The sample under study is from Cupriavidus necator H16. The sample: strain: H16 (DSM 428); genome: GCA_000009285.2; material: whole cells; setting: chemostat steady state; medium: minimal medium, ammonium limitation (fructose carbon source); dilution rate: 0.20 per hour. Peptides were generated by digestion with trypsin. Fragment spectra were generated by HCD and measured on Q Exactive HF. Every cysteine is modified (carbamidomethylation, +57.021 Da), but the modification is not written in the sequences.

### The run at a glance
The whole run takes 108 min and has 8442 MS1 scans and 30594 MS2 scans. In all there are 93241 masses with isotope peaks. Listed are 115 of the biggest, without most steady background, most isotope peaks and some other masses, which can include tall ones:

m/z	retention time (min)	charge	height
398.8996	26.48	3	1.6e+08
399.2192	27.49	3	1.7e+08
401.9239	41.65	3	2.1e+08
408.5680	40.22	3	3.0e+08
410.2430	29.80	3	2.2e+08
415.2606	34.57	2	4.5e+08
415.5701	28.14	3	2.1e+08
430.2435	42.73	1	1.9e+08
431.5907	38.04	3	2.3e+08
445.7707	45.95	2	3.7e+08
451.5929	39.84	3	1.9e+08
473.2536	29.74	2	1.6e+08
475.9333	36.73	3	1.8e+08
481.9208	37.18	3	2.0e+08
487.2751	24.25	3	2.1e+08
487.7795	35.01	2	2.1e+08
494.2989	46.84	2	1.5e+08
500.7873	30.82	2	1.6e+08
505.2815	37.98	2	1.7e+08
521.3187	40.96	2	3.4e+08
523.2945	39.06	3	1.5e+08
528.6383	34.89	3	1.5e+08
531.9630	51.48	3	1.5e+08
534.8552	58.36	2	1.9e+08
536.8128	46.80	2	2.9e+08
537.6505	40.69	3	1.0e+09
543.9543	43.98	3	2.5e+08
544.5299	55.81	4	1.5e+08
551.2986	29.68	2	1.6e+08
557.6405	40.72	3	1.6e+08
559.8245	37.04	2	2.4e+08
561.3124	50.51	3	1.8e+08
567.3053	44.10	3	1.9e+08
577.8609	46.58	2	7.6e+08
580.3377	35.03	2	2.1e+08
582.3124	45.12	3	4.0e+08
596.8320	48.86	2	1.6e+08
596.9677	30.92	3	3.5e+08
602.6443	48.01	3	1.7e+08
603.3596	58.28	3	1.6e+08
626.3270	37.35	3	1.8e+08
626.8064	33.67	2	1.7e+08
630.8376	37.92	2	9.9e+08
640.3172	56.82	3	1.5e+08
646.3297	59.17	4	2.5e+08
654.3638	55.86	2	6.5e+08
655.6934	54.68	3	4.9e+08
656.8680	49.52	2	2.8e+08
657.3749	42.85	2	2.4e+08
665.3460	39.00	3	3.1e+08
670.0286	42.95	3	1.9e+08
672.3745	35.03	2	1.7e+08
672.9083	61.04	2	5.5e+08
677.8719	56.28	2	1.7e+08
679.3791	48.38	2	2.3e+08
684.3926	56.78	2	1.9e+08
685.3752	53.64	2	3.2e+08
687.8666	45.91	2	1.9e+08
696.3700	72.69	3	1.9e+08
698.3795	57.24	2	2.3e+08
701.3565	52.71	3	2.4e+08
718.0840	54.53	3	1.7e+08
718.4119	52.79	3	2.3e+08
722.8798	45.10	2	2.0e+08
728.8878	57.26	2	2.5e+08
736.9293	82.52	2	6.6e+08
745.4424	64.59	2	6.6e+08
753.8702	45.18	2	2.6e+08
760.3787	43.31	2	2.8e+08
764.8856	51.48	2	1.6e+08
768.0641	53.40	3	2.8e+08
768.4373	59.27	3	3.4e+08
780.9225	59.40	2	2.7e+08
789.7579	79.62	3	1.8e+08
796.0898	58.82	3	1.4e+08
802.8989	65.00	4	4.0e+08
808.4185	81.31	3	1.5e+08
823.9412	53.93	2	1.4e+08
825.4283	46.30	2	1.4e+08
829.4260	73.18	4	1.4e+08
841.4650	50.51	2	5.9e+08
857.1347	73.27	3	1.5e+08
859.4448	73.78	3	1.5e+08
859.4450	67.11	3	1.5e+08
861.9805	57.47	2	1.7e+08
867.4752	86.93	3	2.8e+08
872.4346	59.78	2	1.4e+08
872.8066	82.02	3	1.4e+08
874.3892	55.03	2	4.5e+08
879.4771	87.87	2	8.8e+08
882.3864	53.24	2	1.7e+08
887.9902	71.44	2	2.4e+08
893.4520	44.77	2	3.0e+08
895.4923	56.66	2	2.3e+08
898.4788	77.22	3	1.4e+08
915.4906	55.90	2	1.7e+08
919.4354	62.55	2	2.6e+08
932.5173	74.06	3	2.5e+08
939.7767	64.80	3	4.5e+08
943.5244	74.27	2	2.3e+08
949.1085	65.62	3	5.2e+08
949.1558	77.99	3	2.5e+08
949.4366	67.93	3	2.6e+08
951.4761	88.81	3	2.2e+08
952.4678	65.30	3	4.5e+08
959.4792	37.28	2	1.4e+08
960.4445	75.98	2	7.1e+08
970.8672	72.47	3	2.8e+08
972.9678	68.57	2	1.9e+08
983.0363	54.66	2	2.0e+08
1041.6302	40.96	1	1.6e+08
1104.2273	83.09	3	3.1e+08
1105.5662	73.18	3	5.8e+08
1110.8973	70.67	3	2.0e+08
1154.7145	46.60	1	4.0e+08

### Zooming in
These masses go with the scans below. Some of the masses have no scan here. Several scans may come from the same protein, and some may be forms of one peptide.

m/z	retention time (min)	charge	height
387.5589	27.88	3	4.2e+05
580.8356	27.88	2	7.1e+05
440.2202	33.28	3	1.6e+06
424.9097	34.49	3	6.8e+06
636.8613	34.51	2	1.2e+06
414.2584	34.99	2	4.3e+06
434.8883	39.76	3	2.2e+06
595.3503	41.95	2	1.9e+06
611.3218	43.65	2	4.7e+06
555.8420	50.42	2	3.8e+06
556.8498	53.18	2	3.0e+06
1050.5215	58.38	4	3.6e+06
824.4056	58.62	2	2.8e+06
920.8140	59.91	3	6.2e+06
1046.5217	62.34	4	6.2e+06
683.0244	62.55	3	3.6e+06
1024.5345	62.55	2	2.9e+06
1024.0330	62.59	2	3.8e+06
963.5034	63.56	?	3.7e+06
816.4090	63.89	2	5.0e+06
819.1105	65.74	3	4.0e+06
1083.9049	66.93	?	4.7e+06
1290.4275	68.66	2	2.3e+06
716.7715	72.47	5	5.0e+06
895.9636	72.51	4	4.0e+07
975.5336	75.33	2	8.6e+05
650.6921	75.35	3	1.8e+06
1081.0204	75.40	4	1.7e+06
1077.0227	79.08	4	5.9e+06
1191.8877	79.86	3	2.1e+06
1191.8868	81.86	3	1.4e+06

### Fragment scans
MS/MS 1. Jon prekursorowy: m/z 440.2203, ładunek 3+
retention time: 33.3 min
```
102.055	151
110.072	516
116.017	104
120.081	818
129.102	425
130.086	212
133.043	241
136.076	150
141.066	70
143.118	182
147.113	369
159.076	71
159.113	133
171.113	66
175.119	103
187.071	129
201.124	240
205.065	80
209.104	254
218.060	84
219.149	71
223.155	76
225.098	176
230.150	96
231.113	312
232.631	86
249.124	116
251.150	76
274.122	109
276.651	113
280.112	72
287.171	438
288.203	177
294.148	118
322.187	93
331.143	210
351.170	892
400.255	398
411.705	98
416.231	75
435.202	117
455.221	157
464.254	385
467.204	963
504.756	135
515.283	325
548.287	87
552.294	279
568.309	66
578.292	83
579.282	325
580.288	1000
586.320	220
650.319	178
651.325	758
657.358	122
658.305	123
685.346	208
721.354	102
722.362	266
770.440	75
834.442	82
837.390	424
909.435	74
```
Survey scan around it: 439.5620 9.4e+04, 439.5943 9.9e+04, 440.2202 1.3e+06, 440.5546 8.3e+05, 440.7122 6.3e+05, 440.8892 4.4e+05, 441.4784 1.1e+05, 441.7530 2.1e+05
Top hit: EFAHIAADLGM(+15.99)K [0.50]; else EFAHLAADLGM(+15.99)K [0.50]
The I/L forms fit the peaks equally well.
Peaks accounted for, taking the likeliest candidate:
a1: 102.055
imm. H: 110.072
imm. F: 120.081
y1-H2O: 129.102
y1-NH3: 130.086
LG-CO internal: 143.118
y1: 147.113
AD-CO internal: 159.076
LG internal: 171.113
AD internal: 187.071
GM(+15.99) internal: 205.065
AH internal: 209.104
HI-CO internal: 223.155
y2-CH4SO: 230.150
y4²⁺: 232.631
a2: 249.124
HI internal: 251.150
y3-CH4SO: 287.171
y2: 294.148
AHI internal: 322.187
y3: 351.170
y4-CH4SO: 400.255
y4: 464.254
b4-H2O: 467.204
y5-CH4SO: 515.283
y5: 579.282
b5-H2O: 580.288
y6-CH4SO: 586.320
y6: 650.319
b6-H2O: 651.325
y7-CH4SO: 657.358
y7: 721.354
b7-H2O: 722.362
y8-CH4SO: 770.440
y8: 834.442
b8-H2O: 837.390
Looks chimeric with: ICGICFVSHHLCGAK/4 at m/z 440.46, with b2 274.122, b3 331.143, y4 435.202, y5 548.287, y6 685.346, y8 909.435

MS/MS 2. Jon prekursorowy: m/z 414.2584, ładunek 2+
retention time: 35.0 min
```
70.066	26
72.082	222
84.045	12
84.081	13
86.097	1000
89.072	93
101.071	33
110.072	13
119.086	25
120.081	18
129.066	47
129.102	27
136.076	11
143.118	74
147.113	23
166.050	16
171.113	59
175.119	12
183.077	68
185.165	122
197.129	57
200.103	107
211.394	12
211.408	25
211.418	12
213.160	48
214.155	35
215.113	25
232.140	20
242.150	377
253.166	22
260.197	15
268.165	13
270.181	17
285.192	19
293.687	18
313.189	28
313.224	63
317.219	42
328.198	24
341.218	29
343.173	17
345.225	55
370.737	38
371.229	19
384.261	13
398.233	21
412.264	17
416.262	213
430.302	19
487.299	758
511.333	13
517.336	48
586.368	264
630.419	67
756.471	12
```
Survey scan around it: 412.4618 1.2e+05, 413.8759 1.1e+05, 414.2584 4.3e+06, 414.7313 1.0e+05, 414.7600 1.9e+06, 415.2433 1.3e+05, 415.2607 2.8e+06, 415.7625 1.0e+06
Top hit: AGLVAALRG [0.99]
Peaks accounted for:
imm. V: 72.082
imm. L/I: 86.097
a2: 101.071
b2: 129.066
GL-CO internal: 143.118
GL internal: 171.113
LV-CO internal: 185.165
LV internal: 213.160
a3: 214.155
y2-NH3: 215.113
y2: 232.140
b3: 242.150
GLV internal: 270.181
y6²⁺: 293.687
a4: 313.224
y3-NH3: 328.198
b4: 341.218
y3: 345.225
AALR internal: 412.264
y4: 416.262
y5: 487.299
y6: 586.368
y8: 756.471

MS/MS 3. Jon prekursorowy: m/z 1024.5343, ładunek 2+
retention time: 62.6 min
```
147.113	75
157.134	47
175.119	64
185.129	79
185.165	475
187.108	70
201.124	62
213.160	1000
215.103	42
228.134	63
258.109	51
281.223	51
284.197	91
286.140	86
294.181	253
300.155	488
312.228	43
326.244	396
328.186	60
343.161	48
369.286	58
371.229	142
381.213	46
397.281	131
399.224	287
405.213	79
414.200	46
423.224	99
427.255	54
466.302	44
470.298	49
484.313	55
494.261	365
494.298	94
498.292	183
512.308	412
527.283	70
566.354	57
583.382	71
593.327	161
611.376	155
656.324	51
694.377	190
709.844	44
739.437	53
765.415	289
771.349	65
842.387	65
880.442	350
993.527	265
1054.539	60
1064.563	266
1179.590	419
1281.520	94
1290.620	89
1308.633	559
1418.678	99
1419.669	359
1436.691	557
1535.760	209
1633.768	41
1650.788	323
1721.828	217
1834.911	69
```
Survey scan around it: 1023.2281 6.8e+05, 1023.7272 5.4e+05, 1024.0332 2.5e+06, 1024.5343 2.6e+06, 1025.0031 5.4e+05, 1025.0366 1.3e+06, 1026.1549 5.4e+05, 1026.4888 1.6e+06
Top hit: LVLADVQEDALDATVAEFK picked at isotope +1 [0.99]
Peaks accounted for:
y1: 147.113
LA-CO internal: 157.134
LA internal: 185.129
a2: 185.165
DV-CO internal: 187.108
TV internal: 201.124
b2: 213.160
DV internal: 215.103
VQ internal: 228.134
QE internal: 258.109
VLA internal: 284.197
ADV internal: 286.140
y2: 294.181
LAD internal: 300.155
b3: 326.244
DVQ internal: 343.161
a4: 369.286
b4: 397.281
VLAD internal: 399.224
y3-H2O: 405.213
ADVQ internal: 414.200
y3: 423.224
a5: 484.313
y4: 494.261
b5-H2O: 494.298
b5: 512.308
a6: 583.382
y5: 593.327
b6: 611.376
y6: 694.377
y13-H2O²⁺: 709.844
b7: 739.437
y7: 765.415
y8: 880.442
y9: 993.527
b10: 1054.539
y10: 1064.563
y11: 1179.590
y12-H2O: 1290.620
y12: 1308.633
y13-H2O: 1418.678
y13-NH3: 1419.669
y13: 1436.691
y14: 1535.760
y15-NH3: 1633.768
y15: 1650.788
y16: 1721.828
y17: 1834.911

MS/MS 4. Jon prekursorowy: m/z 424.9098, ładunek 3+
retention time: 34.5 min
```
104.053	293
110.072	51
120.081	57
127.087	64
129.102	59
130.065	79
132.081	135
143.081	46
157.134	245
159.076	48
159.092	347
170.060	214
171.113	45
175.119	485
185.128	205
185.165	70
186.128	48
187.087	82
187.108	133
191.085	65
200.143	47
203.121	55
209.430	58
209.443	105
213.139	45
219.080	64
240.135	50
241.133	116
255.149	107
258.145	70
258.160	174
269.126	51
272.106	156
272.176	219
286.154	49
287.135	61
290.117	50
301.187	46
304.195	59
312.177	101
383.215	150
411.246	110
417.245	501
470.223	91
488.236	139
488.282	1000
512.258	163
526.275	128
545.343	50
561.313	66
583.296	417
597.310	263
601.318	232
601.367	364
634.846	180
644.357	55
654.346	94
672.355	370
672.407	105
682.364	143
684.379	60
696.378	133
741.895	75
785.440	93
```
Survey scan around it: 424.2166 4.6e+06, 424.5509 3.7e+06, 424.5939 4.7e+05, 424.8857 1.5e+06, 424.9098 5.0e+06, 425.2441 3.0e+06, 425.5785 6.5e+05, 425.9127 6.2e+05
Top hit: KEETLALALER [0.99]
Peaks accounted for:
y1: 175.119
b2-H2O: 240.135
b2: 258.145
y2-H2O: 286.154
y2-NH3: 287.135
y5²⁺: 301.187
y3: 417.245
b4-H2O: 470.223
b4: 488.236
y4: 488.282
b5: 601.318
y5: 601.367
a6: 644.357
b6-H2O: 654.346
b6: 672.355
y6: 672.407
b7: 785.440
Looks chimeric with: WIASMVAEAHR/3 at m/z 424.22, with y2 312.177, y3 383.215, y4 512.258, y5 583.296, y6 682.364

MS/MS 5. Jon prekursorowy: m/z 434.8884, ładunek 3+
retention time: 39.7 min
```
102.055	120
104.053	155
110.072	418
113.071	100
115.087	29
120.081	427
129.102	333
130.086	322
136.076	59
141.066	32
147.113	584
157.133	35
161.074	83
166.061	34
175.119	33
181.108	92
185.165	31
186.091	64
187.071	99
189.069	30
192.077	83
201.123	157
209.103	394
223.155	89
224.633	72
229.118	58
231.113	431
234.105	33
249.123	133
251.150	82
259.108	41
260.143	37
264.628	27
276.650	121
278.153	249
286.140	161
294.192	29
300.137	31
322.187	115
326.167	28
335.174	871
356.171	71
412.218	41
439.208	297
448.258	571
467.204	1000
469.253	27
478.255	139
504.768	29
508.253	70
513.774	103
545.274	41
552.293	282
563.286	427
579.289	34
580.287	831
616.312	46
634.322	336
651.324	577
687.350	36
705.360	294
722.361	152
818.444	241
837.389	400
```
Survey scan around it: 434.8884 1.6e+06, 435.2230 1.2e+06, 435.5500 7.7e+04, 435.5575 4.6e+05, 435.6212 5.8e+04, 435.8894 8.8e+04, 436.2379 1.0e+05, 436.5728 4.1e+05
Top hit: EFAHIAADLGMK [0.50]; else EFAHLAADLGMK [0.50]
The I/L forms fit the peaks equally well.
Peaks accounted for, taking the likeliest candidate:
a1: 102.055
imm. M: 104.053
imm. H: 110.072
imm. F: 120.081
y1-H2O: 129.102
y1-NH3: 130.086
y1: 147.113
GM-CO internal: 161.074
AH-CO internal: 181.108
AD internal: 187.071
GM internal: 189.069
DL-CO internal: 201.123
AH internal: 209.103
HI-CO internal: 223.155
y4²⁺: 224.633
DL internal: 229.118
b4-H2O²⁺: 234.105
a2: 249.123
HI internal: 251.150
b2-H2O: 259.108
y2-H2O: 260.143
y2: 278.153
DLG internal: 286.140
AHI internal: 322.187
b6-H2O²⁺: 326.167
y3: 335.174
FAH internal: 356.171
y4: 448.258
b4-H2O: 467.204
y9-H2O²⁺: 469.253
y9²⁺: 478.255
y10-H2O²⁺: 504.768
y10²⁺: 513.774
y5-H2O: 545.274
y5: 563.286
b5-H2O: 580.287
y6-H2O: 616.312
y6: 634.322
b6-H2O: 651.324
y7-H2O: 687.350
y7: 705.360
b7-H2O: 722.361
y8: 818.444
b8-H2O: 837.389

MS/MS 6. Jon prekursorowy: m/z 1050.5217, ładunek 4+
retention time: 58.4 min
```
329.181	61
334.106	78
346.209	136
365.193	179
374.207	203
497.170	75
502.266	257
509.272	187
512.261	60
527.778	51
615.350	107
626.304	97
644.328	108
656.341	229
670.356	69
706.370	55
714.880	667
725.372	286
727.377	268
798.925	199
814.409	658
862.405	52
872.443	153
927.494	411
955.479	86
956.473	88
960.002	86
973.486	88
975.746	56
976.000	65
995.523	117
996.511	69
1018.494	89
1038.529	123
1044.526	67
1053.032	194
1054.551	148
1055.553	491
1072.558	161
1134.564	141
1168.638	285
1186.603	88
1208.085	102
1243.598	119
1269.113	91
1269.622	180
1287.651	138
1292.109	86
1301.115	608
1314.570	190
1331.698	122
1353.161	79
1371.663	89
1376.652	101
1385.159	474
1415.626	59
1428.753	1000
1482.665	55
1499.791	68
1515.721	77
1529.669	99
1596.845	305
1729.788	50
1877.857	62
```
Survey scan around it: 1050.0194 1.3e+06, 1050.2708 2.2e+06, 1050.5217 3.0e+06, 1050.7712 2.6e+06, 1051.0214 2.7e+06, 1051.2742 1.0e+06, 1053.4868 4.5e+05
Top hit: VHQFNVFTVNTPVQHGLADYM(+15.99)ADPAPYLQLSAFYQAK picked at isotope +2 [0.99]
Peaks accounted for:
y3-NH3: 329.181
M(+15.99)AD internal: 334.106
y3: 346.209
b3: 365.193
PYL internal: 374.207
ADYM(+15.99) internal: 497.170
PYLQ internal: 502.266
y4: 509.272
b4: 512.261
b9-H2O²⁺: 527.778
PYLQL internal: 615.350
b5: 626.304
b11²⁺: 644.328
y5: 656.341
PAPYLQ internal: 670.356
y12-NH3²⁺: 706.370
y12²⁺: 714.880
b6: 725.372
y6: 727.377
y14²⁺: 798.925
y7: 814.409
b7: 872.443
y8: 927.494
b8-H2O: 955.479
b17²⁺: 960.002
b8: 973.486
b18²⁺: 995.523
y9-NH3: 1038.529
b19-NH3²⁺: 1044.526
b19²⁺: 1053.032
b9-H2O: 1054.551
y9: 1055.553
b9: 1072.558
b20²⁺: 1134.564
y10: 1168.638
b10: 1186.603
b21²⁺: 1208.085
b22²⁺: 1243.598
b11: 1287.651
b23-H2O²⁺: 1292.109
b23²⁺: 1301.115
y11: 1331.698
b25-NH3²⁺: 1376.652
b25²⁺: 1385.159
y12: 1428.753
y13: 1499.791
y14: 1596.845

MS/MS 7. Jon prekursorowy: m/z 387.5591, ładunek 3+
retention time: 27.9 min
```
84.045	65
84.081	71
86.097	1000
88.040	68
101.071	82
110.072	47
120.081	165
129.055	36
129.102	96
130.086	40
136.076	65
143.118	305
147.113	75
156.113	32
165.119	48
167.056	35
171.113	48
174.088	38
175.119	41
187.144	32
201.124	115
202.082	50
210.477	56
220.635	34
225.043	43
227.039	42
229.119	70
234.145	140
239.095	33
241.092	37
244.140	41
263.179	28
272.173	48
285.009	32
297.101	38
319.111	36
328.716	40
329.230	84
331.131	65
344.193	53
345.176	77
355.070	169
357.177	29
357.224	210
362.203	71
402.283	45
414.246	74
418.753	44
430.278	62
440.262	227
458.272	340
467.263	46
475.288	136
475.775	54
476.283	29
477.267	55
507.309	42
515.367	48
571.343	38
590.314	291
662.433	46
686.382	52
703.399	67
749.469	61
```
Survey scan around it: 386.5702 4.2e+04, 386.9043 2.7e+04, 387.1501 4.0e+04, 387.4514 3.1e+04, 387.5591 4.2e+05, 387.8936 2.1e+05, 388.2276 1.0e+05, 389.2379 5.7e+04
Top hit: RSITLDLQSK [0.99]
Peaks accounted for:
imm. Q-NH3: 84.045
imm. K-NH3: 84.081
imm. L/I: 86.097
imm. D: 88.040
imm. Q: 101.071
y1-H2O: 129.102
y1-NH3: 130.086
y1: 147.113
SI internal: 201.124
b4-H2O²⁺: 220.635
LD internal: 229.119
y2: 234.145
b2: 244.140
a3: 329.230
y3-H2O: 344.193
y3-NH3: 345.176
DLQ internal: 357.177
b3: 357.224
y3: 362.203
a4: 430.278
b4-H2O: 440.262
b4: 458.272
y4: 475.288
y5: 590.314
b6: 686.382
y6: 703.399

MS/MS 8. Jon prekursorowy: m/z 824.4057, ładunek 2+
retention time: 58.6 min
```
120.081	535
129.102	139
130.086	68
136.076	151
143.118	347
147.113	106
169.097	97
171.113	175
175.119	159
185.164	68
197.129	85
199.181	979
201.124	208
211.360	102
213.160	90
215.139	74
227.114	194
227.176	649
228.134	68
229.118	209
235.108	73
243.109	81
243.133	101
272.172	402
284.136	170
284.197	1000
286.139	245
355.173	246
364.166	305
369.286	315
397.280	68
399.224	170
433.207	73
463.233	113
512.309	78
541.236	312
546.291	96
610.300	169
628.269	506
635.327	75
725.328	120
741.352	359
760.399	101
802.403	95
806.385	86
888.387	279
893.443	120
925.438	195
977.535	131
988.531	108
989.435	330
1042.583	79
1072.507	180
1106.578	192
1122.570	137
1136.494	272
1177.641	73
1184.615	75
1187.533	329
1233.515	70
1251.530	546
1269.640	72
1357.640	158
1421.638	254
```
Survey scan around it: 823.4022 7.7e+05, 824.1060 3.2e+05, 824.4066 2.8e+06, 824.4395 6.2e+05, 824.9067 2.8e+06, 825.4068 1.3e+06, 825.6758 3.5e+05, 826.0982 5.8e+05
Top hit: LLGIDFTM(+15.99)LSGEAGHA [0.99]
Peaks accounted for:
imm. F: 120.081
LG-CO internal: 143.118
LG internal: 171.113
a2: 199.181
LS internal: 201.124
y2: 227.114
b2: 227.176
ID internal: 229.118
y3: 284.136
b3: 284.197
GID internal: 286.139
y4: 355.173
a4: 369.286
b4: 397.280
LGID internal: 399.224
GIDF internal: 433.207
b5: 512.309
y6: 541.236
y7: 628.269
y8: 741.352
y9: 888.387
y10-CH4SO: 925.438
y10: 989.435
y11-CH4SO: 1072.507
y11: 1136.494
y12-CH4SO: 1187.533
y12-H2O: 1233.515
y12: 1251.530
y14-CH4SO: 1357.640
y14: 1421.638

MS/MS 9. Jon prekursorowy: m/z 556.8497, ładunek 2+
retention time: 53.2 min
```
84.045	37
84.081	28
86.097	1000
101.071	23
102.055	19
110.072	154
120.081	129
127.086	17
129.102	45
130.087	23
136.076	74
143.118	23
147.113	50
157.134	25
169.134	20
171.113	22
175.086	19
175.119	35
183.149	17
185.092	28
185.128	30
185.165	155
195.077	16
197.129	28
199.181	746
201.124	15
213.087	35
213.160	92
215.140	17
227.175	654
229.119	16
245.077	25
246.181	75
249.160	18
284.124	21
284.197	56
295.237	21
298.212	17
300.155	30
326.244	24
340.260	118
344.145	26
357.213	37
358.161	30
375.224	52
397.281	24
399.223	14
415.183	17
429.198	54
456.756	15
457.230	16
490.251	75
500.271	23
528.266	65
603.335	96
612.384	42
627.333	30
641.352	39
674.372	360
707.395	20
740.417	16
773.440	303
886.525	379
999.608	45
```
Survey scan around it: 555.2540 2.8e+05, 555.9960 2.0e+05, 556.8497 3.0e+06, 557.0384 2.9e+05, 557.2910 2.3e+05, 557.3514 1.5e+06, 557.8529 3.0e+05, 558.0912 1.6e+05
Top hit: LLLVALDEVK [0.99]
Peaks accounted for:
imm. E-H2O: 84.045
imm. K-NH3: 84.081
imm. L/I: 86.097
imm. E: 102.055
y1-H2O: 129.102
y1-NH3: 130.087
VA-CO internal: 143.118
y1: 147.113
AL-CO internal: 157.134
VA internal: 171.113
AL internal: 185.128
LV-CO internal: 185.165
a2: 199.181
LD-CO internal: 201.124
LV internal: 213.160
b2: 227.175
LD internal: 229.119
DE internal: 245.077
y2: 246.181
LVA internal: 284.197
ALD internal: 300.155
LLV internal: 326.244
b3: 340.260
DEV internal: 344.145
y3-H2O: 357.213
LDE internal: 358.161
y3: 375.224
LLVA internal: 397.281
VALD internal: 399.223
ALDE internal: 429.198
LDEV internal: 457.230
y4: 490.251
y5: 603.335
y6: 674.372
y7: 773.440
y8: 886.525
y9: 999.608

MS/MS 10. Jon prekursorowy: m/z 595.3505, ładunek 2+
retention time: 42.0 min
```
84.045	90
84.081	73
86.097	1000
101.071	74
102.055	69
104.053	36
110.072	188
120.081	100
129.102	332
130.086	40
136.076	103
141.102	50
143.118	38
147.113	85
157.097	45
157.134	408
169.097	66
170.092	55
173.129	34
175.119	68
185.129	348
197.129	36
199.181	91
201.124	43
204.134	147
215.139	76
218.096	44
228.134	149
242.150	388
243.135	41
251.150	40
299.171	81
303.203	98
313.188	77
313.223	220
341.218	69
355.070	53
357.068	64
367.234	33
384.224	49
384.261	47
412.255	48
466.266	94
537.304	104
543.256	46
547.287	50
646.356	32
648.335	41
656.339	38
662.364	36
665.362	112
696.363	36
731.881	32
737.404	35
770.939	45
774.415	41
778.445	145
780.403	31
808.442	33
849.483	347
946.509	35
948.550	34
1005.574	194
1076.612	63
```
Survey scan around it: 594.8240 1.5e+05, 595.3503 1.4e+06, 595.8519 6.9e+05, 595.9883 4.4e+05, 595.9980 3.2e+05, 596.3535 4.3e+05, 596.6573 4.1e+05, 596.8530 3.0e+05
Top hit: LAGVALQAYVGK [0.99]
Peaks accounted for:
imm. Q-NH3: 84.045
imm. K-NH3: 84.081
imm. L/I: 86.097
imm. Q: 101.071
y1-H2O: 129.102
y1-NH3: 130.086
imm. Y: 136.076
y1: 147.113
GV internal: 157.097
a2: 157.134
b2: 185.129
y2: 204.134
AGV internal: 228.134
b3: 242.150
AGVA internal: 299.171
y3: 303.203
ALQ internal: 313.188
a4: 313.223
b4: 341.218
ALQA internal: 384.224
a5: 384.261
b5: 412.255
y4: 466.266
y5: 537.304
y6-NH3: 648.335
y6: 665.362
y7: 778.445
y8: 849.483
y9: 948.550
y10: 1005.574
y11: 1076.612

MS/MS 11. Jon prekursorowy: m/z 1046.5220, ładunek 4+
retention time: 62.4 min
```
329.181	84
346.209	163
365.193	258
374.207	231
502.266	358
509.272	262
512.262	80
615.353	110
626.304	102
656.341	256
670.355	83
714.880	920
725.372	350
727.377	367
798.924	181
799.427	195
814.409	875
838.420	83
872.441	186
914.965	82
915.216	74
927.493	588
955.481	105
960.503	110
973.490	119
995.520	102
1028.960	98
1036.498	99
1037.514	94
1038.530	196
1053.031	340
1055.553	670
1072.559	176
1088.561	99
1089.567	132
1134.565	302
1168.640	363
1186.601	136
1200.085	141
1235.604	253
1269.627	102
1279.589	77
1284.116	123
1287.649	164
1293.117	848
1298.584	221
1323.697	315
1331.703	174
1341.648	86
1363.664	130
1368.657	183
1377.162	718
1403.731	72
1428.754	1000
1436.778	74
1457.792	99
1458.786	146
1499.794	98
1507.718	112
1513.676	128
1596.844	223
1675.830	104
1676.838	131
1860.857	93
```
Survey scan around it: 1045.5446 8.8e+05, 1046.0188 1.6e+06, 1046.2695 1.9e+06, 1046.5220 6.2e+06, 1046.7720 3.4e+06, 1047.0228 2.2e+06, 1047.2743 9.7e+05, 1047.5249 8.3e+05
Top hit: VHQFNVFTVNTPVQHGLADYMADPAPYLQLSAFYQAK picked at isotope +2 [0.99]
Peaks accounted for:
y3-NH3: 329.181
y3: 346.209
b3: 365.193
PYL internal: 374.207
PYLQ internal: 502.266
y4: 509.272
b4: 512.262
PYLQL internal: 615.353
b5: 626.304
y5: 656.341
PAPYLQ internal: 670.355
y12²⁺: 714.880
b6: 725.372
y6: 727.377
y14²⁺: 798.924
y14²⁺ isotope: 799.427
y7: 814.409
b7: 872.441
y8: 927.493
b8-H2O: 955.481
b8: 973.490
b18²⁺: 995.520
y9-NH3: 1038.530
b19²⁺: 1053.031
y9: 1055.553
b9: 1072.559
b20²⁺: 1134.565
y10: 1168.640
b10: 1186.601
b21²⁺: 1200.085
b22²⁺: 1235.604
b11-H2O: 1269.627
b23-H2O²⁺: 1284.116
b11: 1287.649
b23²⁺: 1293.117
y11: 1331.703
b24²⁺: 1341.648
b25-NH3²⁺: 1368.657
b25²⁺: 1377.162
y12: 1428.754
y13: 1499.794
y14: 1596.844
b30-NH3²⁺: 1675.830

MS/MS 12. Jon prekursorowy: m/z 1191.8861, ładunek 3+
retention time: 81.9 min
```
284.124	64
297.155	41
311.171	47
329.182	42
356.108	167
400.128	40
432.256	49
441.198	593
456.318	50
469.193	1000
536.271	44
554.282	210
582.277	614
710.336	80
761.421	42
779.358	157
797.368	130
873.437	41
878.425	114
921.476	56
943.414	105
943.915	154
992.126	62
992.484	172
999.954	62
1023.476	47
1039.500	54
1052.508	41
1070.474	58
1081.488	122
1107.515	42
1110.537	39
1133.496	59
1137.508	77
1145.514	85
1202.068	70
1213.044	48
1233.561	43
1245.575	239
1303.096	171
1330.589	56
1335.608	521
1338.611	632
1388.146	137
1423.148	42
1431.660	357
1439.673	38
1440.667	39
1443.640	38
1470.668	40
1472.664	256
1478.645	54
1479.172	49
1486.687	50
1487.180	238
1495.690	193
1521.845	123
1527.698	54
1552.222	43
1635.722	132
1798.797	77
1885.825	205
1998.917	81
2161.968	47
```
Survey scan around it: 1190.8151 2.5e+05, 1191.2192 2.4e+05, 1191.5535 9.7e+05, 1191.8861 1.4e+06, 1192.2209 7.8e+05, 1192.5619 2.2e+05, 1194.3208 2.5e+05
Top hit: LLPSDGTYFQCVDYSAISDLSEADFAMWLTR picked at isotope +2 [0.50]; else something else [0.50]
Peaks accounted for:
y8: 1039.500
y9: 1110.537
y12: 1439.673
y12 isotope: 1440.667
b13-H2O: 1478.645
y25-NH3²⁺: 1486.687
y25-NH3²⁺ isotope: 1487.180

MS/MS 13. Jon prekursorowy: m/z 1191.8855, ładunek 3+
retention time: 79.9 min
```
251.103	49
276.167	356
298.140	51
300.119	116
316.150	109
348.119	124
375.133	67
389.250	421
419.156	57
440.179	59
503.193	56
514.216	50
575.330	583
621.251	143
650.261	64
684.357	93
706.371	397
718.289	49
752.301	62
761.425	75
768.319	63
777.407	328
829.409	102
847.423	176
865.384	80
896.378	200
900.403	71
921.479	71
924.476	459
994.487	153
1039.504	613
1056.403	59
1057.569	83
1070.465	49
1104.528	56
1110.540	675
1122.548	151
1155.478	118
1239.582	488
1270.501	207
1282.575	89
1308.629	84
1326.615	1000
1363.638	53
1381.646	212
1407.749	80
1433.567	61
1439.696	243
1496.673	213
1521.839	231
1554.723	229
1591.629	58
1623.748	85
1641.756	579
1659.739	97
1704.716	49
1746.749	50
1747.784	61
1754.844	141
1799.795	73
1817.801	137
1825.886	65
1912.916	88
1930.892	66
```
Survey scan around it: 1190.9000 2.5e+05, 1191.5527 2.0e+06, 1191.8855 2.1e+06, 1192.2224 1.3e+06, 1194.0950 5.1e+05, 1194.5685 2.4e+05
Top hit: LLPSDGTYFQCVDYSAISDLSEADFAMWLTR picked at isotope +2 [0.99]
Peaks accounted for:
YS internal: 251.103
y2: 276.167
ISD-H2O internal: 298.140
PSD internal: 300.119
ISD internal: 316.150
CVD internal: 375.133
y3: 389.250
QCVD internal: 503.193
y4: 575.330
PSDGTY internal: 621.251
b7: 684.357
y5: 706.371
y6: 777.407
b8-H2O: 829.409
b8: 847.423
y7: 924.476
b9: 994.487
y8: 1039.504
b10-H2O: 1104.528
y9: 1110.540
b10: 1122.548
y10: 1239.582
b11: 1282.575
y11: 1326.615
b12-H2O: 1363.638
b12: 1381.646
y12: 1439.696
b13: 1496.673
y13: 1554.723
y14-H2O: 1623.748
y14: 1641.756
b14: 1659.739
y15: 1754.844
b16-H2O: 1799.795
b16: 1817.801
y16: 1825.886
y17: 1912.916
b17: 1930.892

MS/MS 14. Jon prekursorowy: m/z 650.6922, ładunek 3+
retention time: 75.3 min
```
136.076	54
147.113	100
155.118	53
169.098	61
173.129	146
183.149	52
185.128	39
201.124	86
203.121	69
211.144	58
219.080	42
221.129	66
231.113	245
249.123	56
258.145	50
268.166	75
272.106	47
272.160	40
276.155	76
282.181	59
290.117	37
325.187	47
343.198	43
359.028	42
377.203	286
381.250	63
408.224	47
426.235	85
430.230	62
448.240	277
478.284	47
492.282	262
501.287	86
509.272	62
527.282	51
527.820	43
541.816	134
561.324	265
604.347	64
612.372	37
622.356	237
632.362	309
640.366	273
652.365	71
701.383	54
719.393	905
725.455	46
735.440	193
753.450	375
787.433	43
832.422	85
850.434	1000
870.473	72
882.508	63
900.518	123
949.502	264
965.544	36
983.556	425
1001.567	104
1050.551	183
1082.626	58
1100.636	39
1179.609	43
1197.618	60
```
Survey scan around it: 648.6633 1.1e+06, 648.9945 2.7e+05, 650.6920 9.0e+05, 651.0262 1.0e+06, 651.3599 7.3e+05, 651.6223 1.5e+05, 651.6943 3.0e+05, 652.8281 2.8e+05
Top hit: LPAVGTTIFTVMSALATEK [0.99]
Peaks accounted for:
y1: 147.113
PA internal: 169.098
TV-CO internal: 173.129
a2: 183.149
AL internal: 185.128
TV internal: 201.124
b2: 211.144
MS internal: 219.080
FT-CO internal: 221.129
FT-H2O internal: 231.113
FT internal: 249.123
y2-H2O: 258.145
PAV internal: 268.166
MSA-H2O internal: 272.106
y5-H2O²⁺: 272.160
y2: 276.155
b3: 282.181
MSA internal: 290.117
PAVG internal: 325.187
SALA internal: 343.198
y3: 377.203
b4: 381.250
PAVGT internal: 426.235
y4-H2O: 430.230
y4: 448.240
PAVGTT internal: 527.282
y5: 561.324
a7: 612.372
b7-H2O: 622.356
y6: 632.362
b7: 640.366
y7-H2O: 701.383
y7: 719.393
a8: 725.455
b8-H2O: 735.440
b8: 753.450
y8-H2O: 832.422
y8: 850.434
y17²⁺: 870.473
b9-H2O: 882.508
b9: 900.518
y9: 949.502
b10-H2O: 983.556
b10: 1001.567
y10: 1050.551
b11-H2O: 1082.626
b11: 1100.636
y11-H2O: 1179.609
y11: 1197.618

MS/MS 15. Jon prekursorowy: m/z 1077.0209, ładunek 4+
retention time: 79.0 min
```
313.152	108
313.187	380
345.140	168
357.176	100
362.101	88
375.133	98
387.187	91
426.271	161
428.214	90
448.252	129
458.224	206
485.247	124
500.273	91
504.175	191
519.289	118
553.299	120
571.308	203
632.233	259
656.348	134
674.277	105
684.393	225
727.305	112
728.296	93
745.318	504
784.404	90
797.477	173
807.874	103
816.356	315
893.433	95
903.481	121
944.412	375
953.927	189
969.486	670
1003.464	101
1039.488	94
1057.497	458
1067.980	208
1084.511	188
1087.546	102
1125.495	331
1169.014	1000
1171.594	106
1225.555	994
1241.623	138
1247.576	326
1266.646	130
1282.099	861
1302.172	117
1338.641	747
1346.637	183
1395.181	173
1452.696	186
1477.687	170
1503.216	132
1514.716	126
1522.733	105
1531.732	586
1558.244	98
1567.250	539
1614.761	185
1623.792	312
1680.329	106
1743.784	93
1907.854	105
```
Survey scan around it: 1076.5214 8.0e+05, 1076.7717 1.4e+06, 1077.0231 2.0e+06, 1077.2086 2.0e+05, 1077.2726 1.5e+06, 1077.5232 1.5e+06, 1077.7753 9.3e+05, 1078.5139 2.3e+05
Top hit: AADMDQLAQILAGTDILLLSDEVYEHMVYDGQQHASVSR picked at isotope +2 [0.99]
Peaks accounted for:
QLA internal: 313.187
AGTD internal: 345.140
DQL internal: 357.176
DMD internal: 362.101
MDQ internal: 375.133
GTDI internal: 387.187
LAQI internal: 426.271
DQLA internal: 428.214
y4: 448.252
y9²⁺: 485.247
b5: 504.175
y5: 519.289
b6: 632.233
y6: 656.348
b7-H2O: 727.305
b7-NH3: 728.296
b7: 745.318
y7: 784.404
y14²⁺: 807.874
b8: 816.356
b9: 944.412
y16²⁺: 953.927
y9: 969.486
y17²⁺: 1003.464
b10-H2O: 1039.488
b10: 1057.497
y18²⁺: 1067.980
y10: 1084.511
y19²⁺: 1125.495
y20²⁺: 1169.014
y21²⁺: 1225.555
b12: 1241.623
y11: 1247.576
y22²⁺: 1282.099
y23²⁺: 1338.641
y12: 1346.637
y24²⁺: 1395.181
y25²⁺: 1452.696
y13: 1477.687
y26²⁺: 1503.216
b15: 1514.716
y27-H2O²⁺: 1522.733
y27²⁺: 1531.732
y28-H2O²⁺: 1558.244
y28²⁺: 1567.250
y29²⁺: 1623.792
y30²⁺: 1680.329
y15: 1743.784

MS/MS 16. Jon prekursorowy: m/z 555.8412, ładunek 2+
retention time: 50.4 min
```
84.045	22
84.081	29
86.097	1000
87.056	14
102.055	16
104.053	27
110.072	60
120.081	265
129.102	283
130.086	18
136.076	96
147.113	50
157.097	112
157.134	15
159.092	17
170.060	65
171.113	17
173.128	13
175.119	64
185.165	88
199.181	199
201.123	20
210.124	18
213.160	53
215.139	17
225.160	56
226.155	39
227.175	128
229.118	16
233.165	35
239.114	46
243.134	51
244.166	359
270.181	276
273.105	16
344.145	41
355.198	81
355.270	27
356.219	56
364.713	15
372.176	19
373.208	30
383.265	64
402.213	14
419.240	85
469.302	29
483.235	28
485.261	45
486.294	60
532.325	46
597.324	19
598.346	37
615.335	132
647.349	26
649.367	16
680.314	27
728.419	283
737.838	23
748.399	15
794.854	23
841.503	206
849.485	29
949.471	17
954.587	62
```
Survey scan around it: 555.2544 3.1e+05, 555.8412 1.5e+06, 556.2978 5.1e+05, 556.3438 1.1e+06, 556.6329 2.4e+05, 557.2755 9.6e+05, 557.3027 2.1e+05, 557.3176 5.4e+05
Top hit: GVILIELEPK [0.99]
Peaks accounted for:
imm. E-H2O: 84.045
imm. K-NH3: 84.081
imm. L/I: 86.097
imm. E: 102.055
a2: 129.102
y1-NH3: 130.086
y1: 147.113
b2: 157.097
VI-CO internal: 185.165
IL-CO internal: 199.181
VI internal: 213.160
IE-CO internal: 215.139
y2-H2O: 226.155
IL internal: 227.175
IE internal: 243.134
y2: 244.166
b3: 270.181
y3-H2O: 355.198
a4: 355.270
LIE internal: 356.219
y6²⁺: 364.713
ELE internal: 372.176
y3: 373.208
b4: 383.265
ILIE internal: 469.302
IELE internal: 485.261
y4: 486.294
y5-H2O: 597.324
y5: 615.335
y6: 728.419
y7: 841.503
y8: 954.587

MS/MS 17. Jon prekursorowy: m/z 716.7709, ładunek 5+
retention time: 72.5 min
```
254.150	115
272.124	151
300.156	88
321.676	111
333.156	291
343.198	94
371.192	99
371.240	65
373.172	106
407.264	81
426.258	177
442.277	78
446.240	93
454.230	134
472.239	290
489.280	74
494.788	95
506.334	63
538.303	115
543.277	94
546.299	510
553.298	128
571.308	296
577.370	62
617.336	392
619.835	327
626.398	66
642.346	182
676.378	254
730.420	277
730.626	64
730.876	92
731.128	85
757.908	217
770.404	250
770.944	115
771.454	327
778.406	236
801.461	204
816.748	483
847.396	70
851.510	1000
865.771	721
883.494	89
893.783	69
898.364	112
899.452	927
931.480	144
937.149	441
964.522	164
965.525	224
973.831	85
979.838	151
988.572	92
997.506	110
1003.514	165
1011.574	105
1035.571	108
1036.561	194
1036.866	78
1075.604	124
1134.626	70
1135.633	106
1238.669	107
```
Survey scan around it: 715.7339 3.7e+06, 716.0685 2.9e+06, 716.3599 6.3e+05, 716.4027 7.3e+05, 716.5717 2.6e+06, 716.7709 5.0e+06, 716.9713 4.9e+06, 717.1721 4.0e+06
Top hit: VTAAEVAQLTFDAIRDESFYIYSHPQALAPVR picked at isotope +1 [0.99]
Peaks accounted for:
b3-H2O: 254.150
AAE internal: 272.124
AEV internal: 300.156
b4: 343.198
AAEV internal: 371.192
y3: 371.240
TAAE internal: 373.172
y8²⁺: 426.258
y4: 442.277
b5-H2O: 454.230
b5: 472.239
y9²⁺: 494.788
y10²⁺: 538.303
b6-H2O: 553.298
b6: 571.308
y11²⁺: 619.835
y6: 626.398
b7: 642.346
y12²⁺: 676.378
y13²⁺: 757.908
b8: 770.404
y20³⁺: 778.406
y21³⁺: 816.748
y8: 851.510
y22³⁺: 865.771
b9: 883.494
y23³⁺: 899.452
y24³⁺: 937.149
y25³⁺: 979.838
y9: 988.572
y26³⁺: 1003.514
y10: 1075.604
y11: 1238.669

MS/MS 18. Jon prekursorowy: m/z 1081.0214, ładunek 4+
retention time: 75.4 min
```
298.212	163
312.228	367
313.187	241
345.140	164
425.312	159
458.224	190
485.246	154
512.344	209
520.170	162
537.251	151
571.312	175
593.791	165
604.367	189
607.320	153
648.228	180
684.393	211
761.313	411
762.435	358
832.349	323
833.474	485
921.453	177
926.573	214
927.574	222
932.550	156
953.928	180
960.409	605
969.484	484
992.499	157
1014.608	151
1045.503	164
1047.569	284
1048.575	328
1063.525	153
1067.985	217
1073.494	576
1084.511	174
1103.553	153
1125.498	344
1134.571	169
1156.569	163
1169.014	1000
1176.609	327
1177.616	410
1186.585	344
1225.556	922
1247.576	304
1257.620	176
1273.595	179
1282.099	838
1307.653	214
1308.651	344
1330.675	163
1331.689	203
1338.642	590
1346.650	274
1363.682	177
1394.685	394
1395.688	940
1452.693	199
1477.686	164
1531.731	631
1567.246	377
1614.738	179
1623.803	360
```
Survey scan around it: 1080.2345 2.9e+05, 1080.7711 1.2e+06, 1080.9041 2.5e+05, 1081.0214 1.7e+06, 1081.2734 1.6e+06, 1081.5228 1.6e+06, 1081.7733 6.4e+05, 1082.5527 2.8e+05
Top hit: AADM(+15.99)DQLAQILAGTDILLLSDEVYEHMVYDGQQHASVSR picked at isotope +2 [0.99]
Peaks accounted for:
ILA internal: 298.212
QLA internal: 313.187
AGTD internal: 345.140
y9²⁺: 485.246
b5: 520.170
b6: 648.228
b7: 761.313
b8: 832.349
y16²⁺: 953.928
b9: 960.409
y9: 969.484
a10: 1045.503
y18²⁺: 1067.985
b10: 1073.494
y10: 1084.511
y19²⁺: 1125.498
y20²⁺: 1169.014
b11: 1186.585
y21²⁺: 1225.556
y11: 1247.576
b12: 1257.620
y22-NH3²⁺: 1273.595
y22²⁺: 1282.099
y23²⁺: 1338.642
y12: 1346.650
y25²⁺: 1452.693
y13: 1477.686
y27²⁺: 1531.731
y28²⁺: 1567.246
y14: 1614.738
y29²⁺: 1623.803

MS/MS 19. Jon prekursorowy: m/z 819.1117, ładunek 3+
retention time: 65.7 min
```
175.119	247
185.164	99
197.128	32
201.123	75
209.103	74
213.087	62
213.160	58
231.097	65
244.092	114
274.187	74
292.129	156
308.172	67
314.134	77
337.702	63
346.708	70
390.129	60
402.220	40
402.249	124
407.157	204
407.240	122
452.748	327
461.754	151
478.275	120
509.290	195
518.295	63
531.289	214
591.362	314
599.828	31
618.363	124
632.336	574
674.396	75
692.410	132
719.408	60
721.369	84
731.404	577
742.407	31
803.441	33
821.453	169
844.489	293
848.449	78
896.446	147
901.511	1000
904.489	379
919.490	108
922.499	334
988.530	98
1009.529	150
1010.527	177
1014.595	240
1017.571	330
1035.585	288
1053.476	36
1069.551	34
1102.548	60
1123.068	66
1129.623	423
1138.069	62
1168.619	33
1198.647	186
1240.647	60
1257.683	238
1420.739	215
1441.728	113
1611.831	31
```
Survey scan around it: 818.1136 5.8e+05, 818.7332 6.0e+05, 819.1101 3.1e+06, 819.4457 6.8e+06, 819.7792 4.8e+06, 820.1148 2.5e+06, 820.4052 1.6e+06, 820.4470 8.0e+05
Top hit: HAVVALTETLYQDLGLVTEQVR [0.99]
Peaks accounted for:
y1: 175.119
LV-CO internal: 185.164
VT internal: 201.123
b2: 209.103
TE-H2O internal: 213.087
LV internal: 213.160
TE internal: 231.097
QD internal: 244.092
y2: 274.187
YQ internal: 292.129
b3: 308.172
b7-H2O²⁺: 337.702
b7²⁺: 346.708
b8-H2O²⁺: 402.220
y3: 402.249
YQD internal: 407.157
b4: 407.240
b9-H2O²⁺: 452.748
b9²⁺: 461.754
b5: 478.275
b10-H2O²⁺: 509.290
b10²⁺: 518.295
y4: 531.289
b6: 591.362
b11²⁺: 599.828
y5: 632.336
b7-H2O: 674.396
b7: 692.410
b13²⁺: 721.369
y6: 731.404
b8-H2O: 803.441
b8: 821.453
y7: 844.489
y8: 901.511
b9-H2O: 904.489
b9: 922.499
y9: 1014.595
b10-H2O: 1017.571
b10: 1035.585
y10: 1129.623
b11: 1198.647
y11-NH3: 1240.647
y11: 1257.683
y12: 1420.739
b13: 1441.728
b15: 1611.831

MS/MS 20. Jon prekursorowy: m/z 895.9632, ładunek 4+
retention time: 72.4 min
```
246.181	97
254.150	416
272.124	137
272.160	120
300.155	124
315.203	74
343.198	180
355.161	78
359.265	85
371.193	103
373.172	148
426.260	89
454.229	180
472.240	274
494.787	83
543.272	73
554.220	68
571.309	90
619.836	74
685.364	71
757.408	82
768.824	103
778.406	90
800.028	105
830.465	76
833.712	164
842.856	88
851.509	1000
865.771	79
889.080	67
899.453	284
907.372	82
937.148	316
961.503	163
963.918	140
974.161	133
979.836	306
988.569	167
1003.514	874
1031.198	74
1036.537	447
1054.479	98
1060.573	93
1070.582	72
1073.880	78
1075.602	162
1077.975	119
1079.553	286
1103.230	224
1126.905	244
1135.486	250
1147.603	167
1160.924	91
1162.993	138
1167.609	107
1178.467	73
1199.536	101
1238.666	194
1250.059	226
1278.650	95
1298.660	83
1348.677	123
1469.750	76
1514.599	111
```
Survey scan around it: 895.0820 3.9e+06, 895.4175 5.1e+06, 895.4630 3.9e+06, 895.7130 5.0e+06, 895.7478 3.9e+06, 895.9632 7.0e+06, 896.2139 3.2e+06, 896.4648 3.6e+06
Top hit: VTAAEVAQLTFDAIRDESFYIYSHPQALAPVR picked at isotope +2 [0.90]
Peaks accounted for:
b3-H2O: 254.150
AAE internal: 272.124
b3: 272.160
AEV internal: 300.155
a4: 315.203
b4: 343.198
AAEV internal: 371.193
TAAE internal: 373.172
y8²⁺: 426.260
b5-H2O: 454.229
b5: 472.240
y9²⁺: 494.787
b6: 571.309
y11²⁺: 619.836
y20³⁺: 778.406
y8: 851.509
y22³⁺: 865.771
y23³⁺: 899.453
y24³⁺: 937.148
y25³⁺: 979.836
y9: 988.569
y26³⁺: 1003.514
y27³⁺: 1036.537
y10: 1075.602
y28³⁺: 1079.553
y29³⁺: 1103.230
y30³⁺: 1126.905
y11: 1238.666
y23²⁺: 1348.677

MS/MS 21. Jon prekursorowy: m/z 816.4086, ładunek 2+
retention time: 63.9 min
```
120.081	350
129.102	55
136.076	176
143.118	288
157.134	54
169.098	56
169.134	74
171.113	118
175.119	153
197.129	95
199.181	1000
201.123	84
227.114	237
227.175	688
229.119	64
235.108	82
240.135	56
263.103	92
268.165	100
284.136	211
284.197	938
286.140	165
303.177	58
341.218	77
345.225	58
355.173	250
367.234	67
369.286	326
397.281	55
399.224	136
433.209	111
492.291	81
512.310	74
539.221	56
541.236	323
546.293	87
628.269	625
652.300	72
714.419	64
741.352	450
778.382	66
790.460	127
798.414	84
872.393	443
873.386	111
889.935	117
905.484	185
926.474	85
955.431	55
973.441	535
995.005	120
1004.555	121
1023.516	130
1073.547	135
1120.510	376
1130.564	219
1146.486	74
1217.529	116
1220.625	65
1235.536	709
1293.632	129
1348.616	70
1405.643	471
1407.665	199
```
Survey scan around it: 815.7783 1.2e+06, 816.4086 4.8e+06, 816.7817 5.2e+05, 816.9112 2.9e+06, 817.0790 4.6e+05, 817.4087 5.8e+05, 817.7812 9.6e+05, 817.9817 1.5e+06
Compared with scan 8, the neutral mass is about 15.99 Da lighter. Recurring here: that scan's b4, b5, y2, y3, y4, y6, y7 and y8. Moved by the same mass: scan 8's y9 to 872.393, y10 to 973.441, y11 to 1120.510, y12 to 1235.536, y14 to 1405.643.
Top hit: LLGIDFTMLSGEAGHA [0.99]
Peaks accounted for:
imm. F: 120.081
LG-CO internal: 143.118
LG internal: 171.113
a2: 199.181
LS internal: 201.123
y2: 227.114
b2: 227.175
ID internal: 229.119
DF-CO internal: 235.108
DF internal: 263.103
y3: 284.136
b3: 284.197
GID internal: 286.140
y4: 355.173
a4: 369.286
b4: 397.281
LGID internal: 399.224
GIDF internal: 433.209
b5: 512.310
y6: 541.236
y7: 628.269
y8: 741.352
y9: 872.393
y10-H2O: 955.431
y10: 973.441
b9: 1004.555
y11: 1120.510
y12-H2O: 1217.529
y12: 1235.536
y13: 1348.616
y14: 1405.643

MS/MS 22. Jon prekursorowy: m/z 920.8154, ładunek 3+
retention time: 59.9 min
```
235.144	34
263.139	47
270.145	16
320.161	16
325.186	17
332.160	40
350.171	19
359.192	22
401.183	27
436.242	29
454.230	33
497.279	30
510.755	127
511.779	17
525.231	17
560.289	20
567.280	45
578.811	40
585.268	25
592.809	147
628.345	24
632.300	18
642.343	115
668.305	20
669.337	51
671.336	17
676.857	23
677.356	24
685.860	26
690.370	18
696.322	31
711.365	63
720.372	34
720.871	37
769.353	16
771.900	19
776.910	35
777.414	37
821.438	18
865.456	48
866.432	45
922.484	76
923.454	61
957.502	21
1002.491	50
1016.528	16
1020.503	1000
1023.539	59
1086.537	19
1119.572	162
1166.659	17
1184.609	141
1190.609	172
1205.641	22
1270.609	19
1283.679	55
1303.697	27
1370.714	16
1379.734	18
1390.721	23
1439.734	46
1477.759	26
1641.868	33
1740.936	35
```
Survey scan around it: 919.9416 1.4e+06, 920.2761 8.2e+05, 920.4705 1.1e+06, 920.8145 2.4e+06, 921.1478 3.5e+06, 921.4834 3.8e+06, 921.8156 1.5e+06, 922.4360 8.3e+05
Top hit: GFVLHDPVGVYVSSLAVPGGLEMTTSK [0.99]
Peaks accounted for:
VY-CO internal: 235.144
VY internal: 263.139
GVY internal: 320.161
AVPG internal: 325.186
YVS-H2O internal: 332.160
YVS internal: 350.171
SSLA internal: 359.192
y4: 436.242
PGGLE internal: 454.230
y10²⁺: 510.755
y11²⁺: 560.289
y5: 567.280
PGGLEM internal: 585.268
b11²⁺: 592.809
b12²⁺: 642.343
b6: 669.337
b13-H2O²⁺: 676.857
b13-H2O²⁺ isotope: 677.356
b13²⁺: 685.860
y6: 696.322
b14-H2O²⁺: 720.372
b14-H2O²⁺ isotope: 720.871
b15-H2O²⁺: 776.910
b15-H2O²⁺ isotope: 777.414
b16²⁺: 821.438
b8: 865.456
y8: 866.432
b9: 922.484
y9: 923.454
y10-H2O: 1002.491
y10: 1020.503
y11: 1119.572
b11: 1184.609
y12: 1190.609
b12: 1283.679
y13: 1303.697
b13: 1370.714
y14: 1390.721
b14-H2O: 1439.734
y15: 1477.759
b16: 1641.868
b17: 1740.936

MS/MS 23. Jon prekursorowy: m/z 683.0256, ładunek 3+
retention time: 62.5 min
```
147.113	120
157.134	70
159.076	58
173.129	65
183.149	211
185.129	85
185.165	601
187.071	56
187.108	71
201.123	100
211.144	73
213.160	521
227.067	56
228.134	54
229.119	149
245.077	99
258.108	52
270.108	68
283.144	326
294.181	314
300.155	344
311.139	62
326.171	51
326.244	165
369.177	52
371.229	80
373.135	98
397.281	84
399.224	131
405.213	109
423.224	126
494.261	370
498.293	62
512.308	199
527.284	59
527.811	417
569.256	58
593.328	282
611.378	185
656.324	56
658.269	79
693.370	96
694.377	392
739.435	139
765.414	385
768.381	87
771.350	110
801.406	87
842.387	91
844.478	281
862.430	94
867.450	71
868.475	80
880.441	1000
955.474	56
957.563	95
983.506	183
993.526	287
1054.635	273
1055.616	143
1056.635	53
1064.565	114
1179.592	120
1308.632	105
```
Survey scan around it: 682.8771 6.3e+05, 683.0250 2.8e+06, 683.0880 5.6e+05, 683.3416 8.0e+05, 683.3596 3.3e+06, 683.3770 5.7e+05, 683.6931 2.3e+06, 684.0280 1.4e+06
Top hit: LVLADVQEDALDATVAEFK [0.99]
Peaks accounted for:
y1: 147.113
LA-CO internal: 157.134
AD-CO internal: 159.076
TV-CO internal: 173.129
LA internal: 185.129
a2: 185.165
AD internal: 187.071
TV internal: 201.123
b2: 213.160
ED-H2O internal: 227.067
VQ internal: 228.134
LD internal: 229.119
ED internal: 245.077
QE internal: 258.108
y2: 294.181
LAD internal: 300.155
b3: 326.244
QED internal: 373.135
b4: 397.281
VLAD internal: 399.224
y3-H2O: 405.213
y3: 423.224
y4: 494.261
b5: 512.308
y5: 593.328
b6: 611.378
y6: 694.377
b7: 739.435
y7: 765.414
y14²⁺: 768.381
y8-H2O: 862.430
b8: 868.475
y8: 880.441
b9: 983.506
y9: 993.526
y10: 1064.565
y11: 1179.592
y12: 1308.632

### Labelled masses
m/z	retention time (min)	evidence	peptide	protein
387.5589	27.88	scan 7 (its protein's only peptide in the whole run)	RSITLDLQSK	CoA transferase (Q0K187) (rests on one peptide)
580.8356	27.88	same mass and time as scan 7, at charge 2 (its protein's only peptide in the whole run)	RSITLDLQSK	CoA transferase (Q0K187) (rests on one peptide)
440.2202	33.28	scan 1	EFAHIAADLGM(+15.99)K (I or L uncertain)	SDR family oxidoreductase (Q0KBF3)
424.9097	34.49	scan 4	KEETLALALER	Aspartate/tyrosine/aromatic aminotransferase (Q0KCM6)
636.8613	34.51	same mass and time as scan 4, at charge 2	KEETLALALER	Aspartate/tyrosine/aromatic aminotransferase (Q0KCM6)
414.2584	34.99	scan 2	AGLVAALRG	SDR family oxidoreductase (Q0KBF3)
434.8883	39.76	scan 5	EFAHIAADLGMK (I or L uncertain)	SDR family oxidoreductase (Q0KBF3)
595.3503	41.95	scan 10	LAGVALQAYVGK	parC
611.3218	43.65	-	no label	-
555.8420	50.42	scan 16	GVILIELEPK	parC
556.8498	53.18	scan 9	LLLVALDEVK	parC
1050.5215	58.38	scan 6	VHQFNVFTVNTPVQHGLADYM(+15.99)ADPAPYLQLSAFYQAK picked at isotope +2	Aspartate/tyrosine/aromatic aminotransferase (Q0KCM6)
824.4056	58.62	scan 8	LLGIDFTM(+15.99)LSGEAGHA	UPF0301 protein H16_A2916 (Q0K7M9)
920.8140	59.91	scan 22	GFVLHDPVGVYVSSLAVPGGLEMTTSK	UPF0301 protein H16_A2916 (Q0K7M9)
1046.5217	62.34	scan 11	VHQFNVFTVNTPVQHGLADYMADPAPYLQLSAFYQAK picked at isotope +2	Aspartate/tyrosine/aromatic aminotransferase (Q0KCM6)
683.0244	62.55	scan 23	LVLADVQEDALDATVAEFK	SDR family oxidoreductase (Q0KBF3)
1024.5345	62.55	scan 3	LVLADVQEDALDATVAEFK picked at isotope +1	SDR family oxidoreductase (Q0KBF3)
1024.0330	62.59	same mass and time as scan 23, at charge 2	LVLADVQEDALDATVAEFK	SDR family oxidoreductase (Q0KBF3)
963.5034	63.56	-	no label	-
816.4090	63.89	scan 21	LLGIDFTMLSGEAGHA	UPF0301 protein H16_A2916 (Q0K7M9)
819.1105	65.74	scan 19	HAVVALTETLYQDLGLVTEQVR	SDR family oxidoreductase (Q0KBF3)
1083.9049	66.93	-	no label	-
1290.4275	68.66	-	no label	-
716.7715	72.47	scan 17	VTAAEVAQLTFDAIRDESFYIYSHPQALAPVR picked at isotope +1	SDR family oxidoreductase (Q0KBF3)
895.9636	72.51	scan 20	VTAAEVAQLTFDAIRDESFYIYSHPQALAPVR picked at isotope +2	SDR family oxidoreductase (Q0KBF3)
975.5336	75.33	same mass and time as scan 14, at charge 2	LPAVGTTIFTVMSALATEK	Aspartate/tyrosine/aromatic aminotransferase (Q0KCM6)
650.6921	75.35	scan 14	LPAVGTTIFTVMSALATEK	Aspartate/tyrosine/aromatic aminotransferase (Q0KCM6)
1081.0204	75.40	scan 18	AADM(+15.99)DQLAQILAGTDILLLSDEVYEHMVYDGQQHASVSR picked at isotope +2	Aspartate/tyrosine/aromatic aminotransferase (Q0KCM6)
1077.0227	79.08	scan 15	AADMDQLAQILAGTDILLLSDEVYEHMVYDGQQHASVSR picked at isotope +2	Aspartate/tyrosine/aromatic aminotransferase (Q0KCM6)
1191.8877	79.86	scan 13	LLPSDGTYFQCVDYSAISDLSEADFAMWLTR picked at isotope +2	Aspartate/tyrosine/aromatic aminotransferase (Q0KCM6)
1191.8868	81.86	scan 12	LLPSDGTYFQCVDYSAISDLSEADFAMWLTR picked at isotope +2 (only a guess)	Aspartate/tyrosine/aromatic aminotransferase (Q0KCM6), if the peptide is right

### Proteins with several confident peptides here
- Scans 1, 2, 3, 5, 17, 19, 20 and 23: 5 peptides of SDR family oxidoreductase (H16_A1536, Q0KBF3). These scans cover residues 21-51, 166-187, 237-268 and 292-300 of its 300 residues.
- Scans 4, 6, 11, 13, 14, 15 and 18: 5 peptides of Aspartate/tyrosine/aromatic aminotransferase (H16_A1104, Q0KCM6). These scans cover residues 20-38, 190-228, 269-305, 320-350 and 379-389 of its 393 residues. Scan 12 may belong here too.
- Scans 8, 21 and 22: 2 peptides of UPF0301 protein H16_A2916 (H16_A2916, Q0K7M9). These scans cover residues 89-115 and 178-193 of its 193 residues.
- Scans 9, 10 and 16: 3 peptides of DNA topoisomerase 4 subunit A (parC, Q0K8C4). These scans cover residues 684-693, 701-710 and 740-751 of its 780 residues.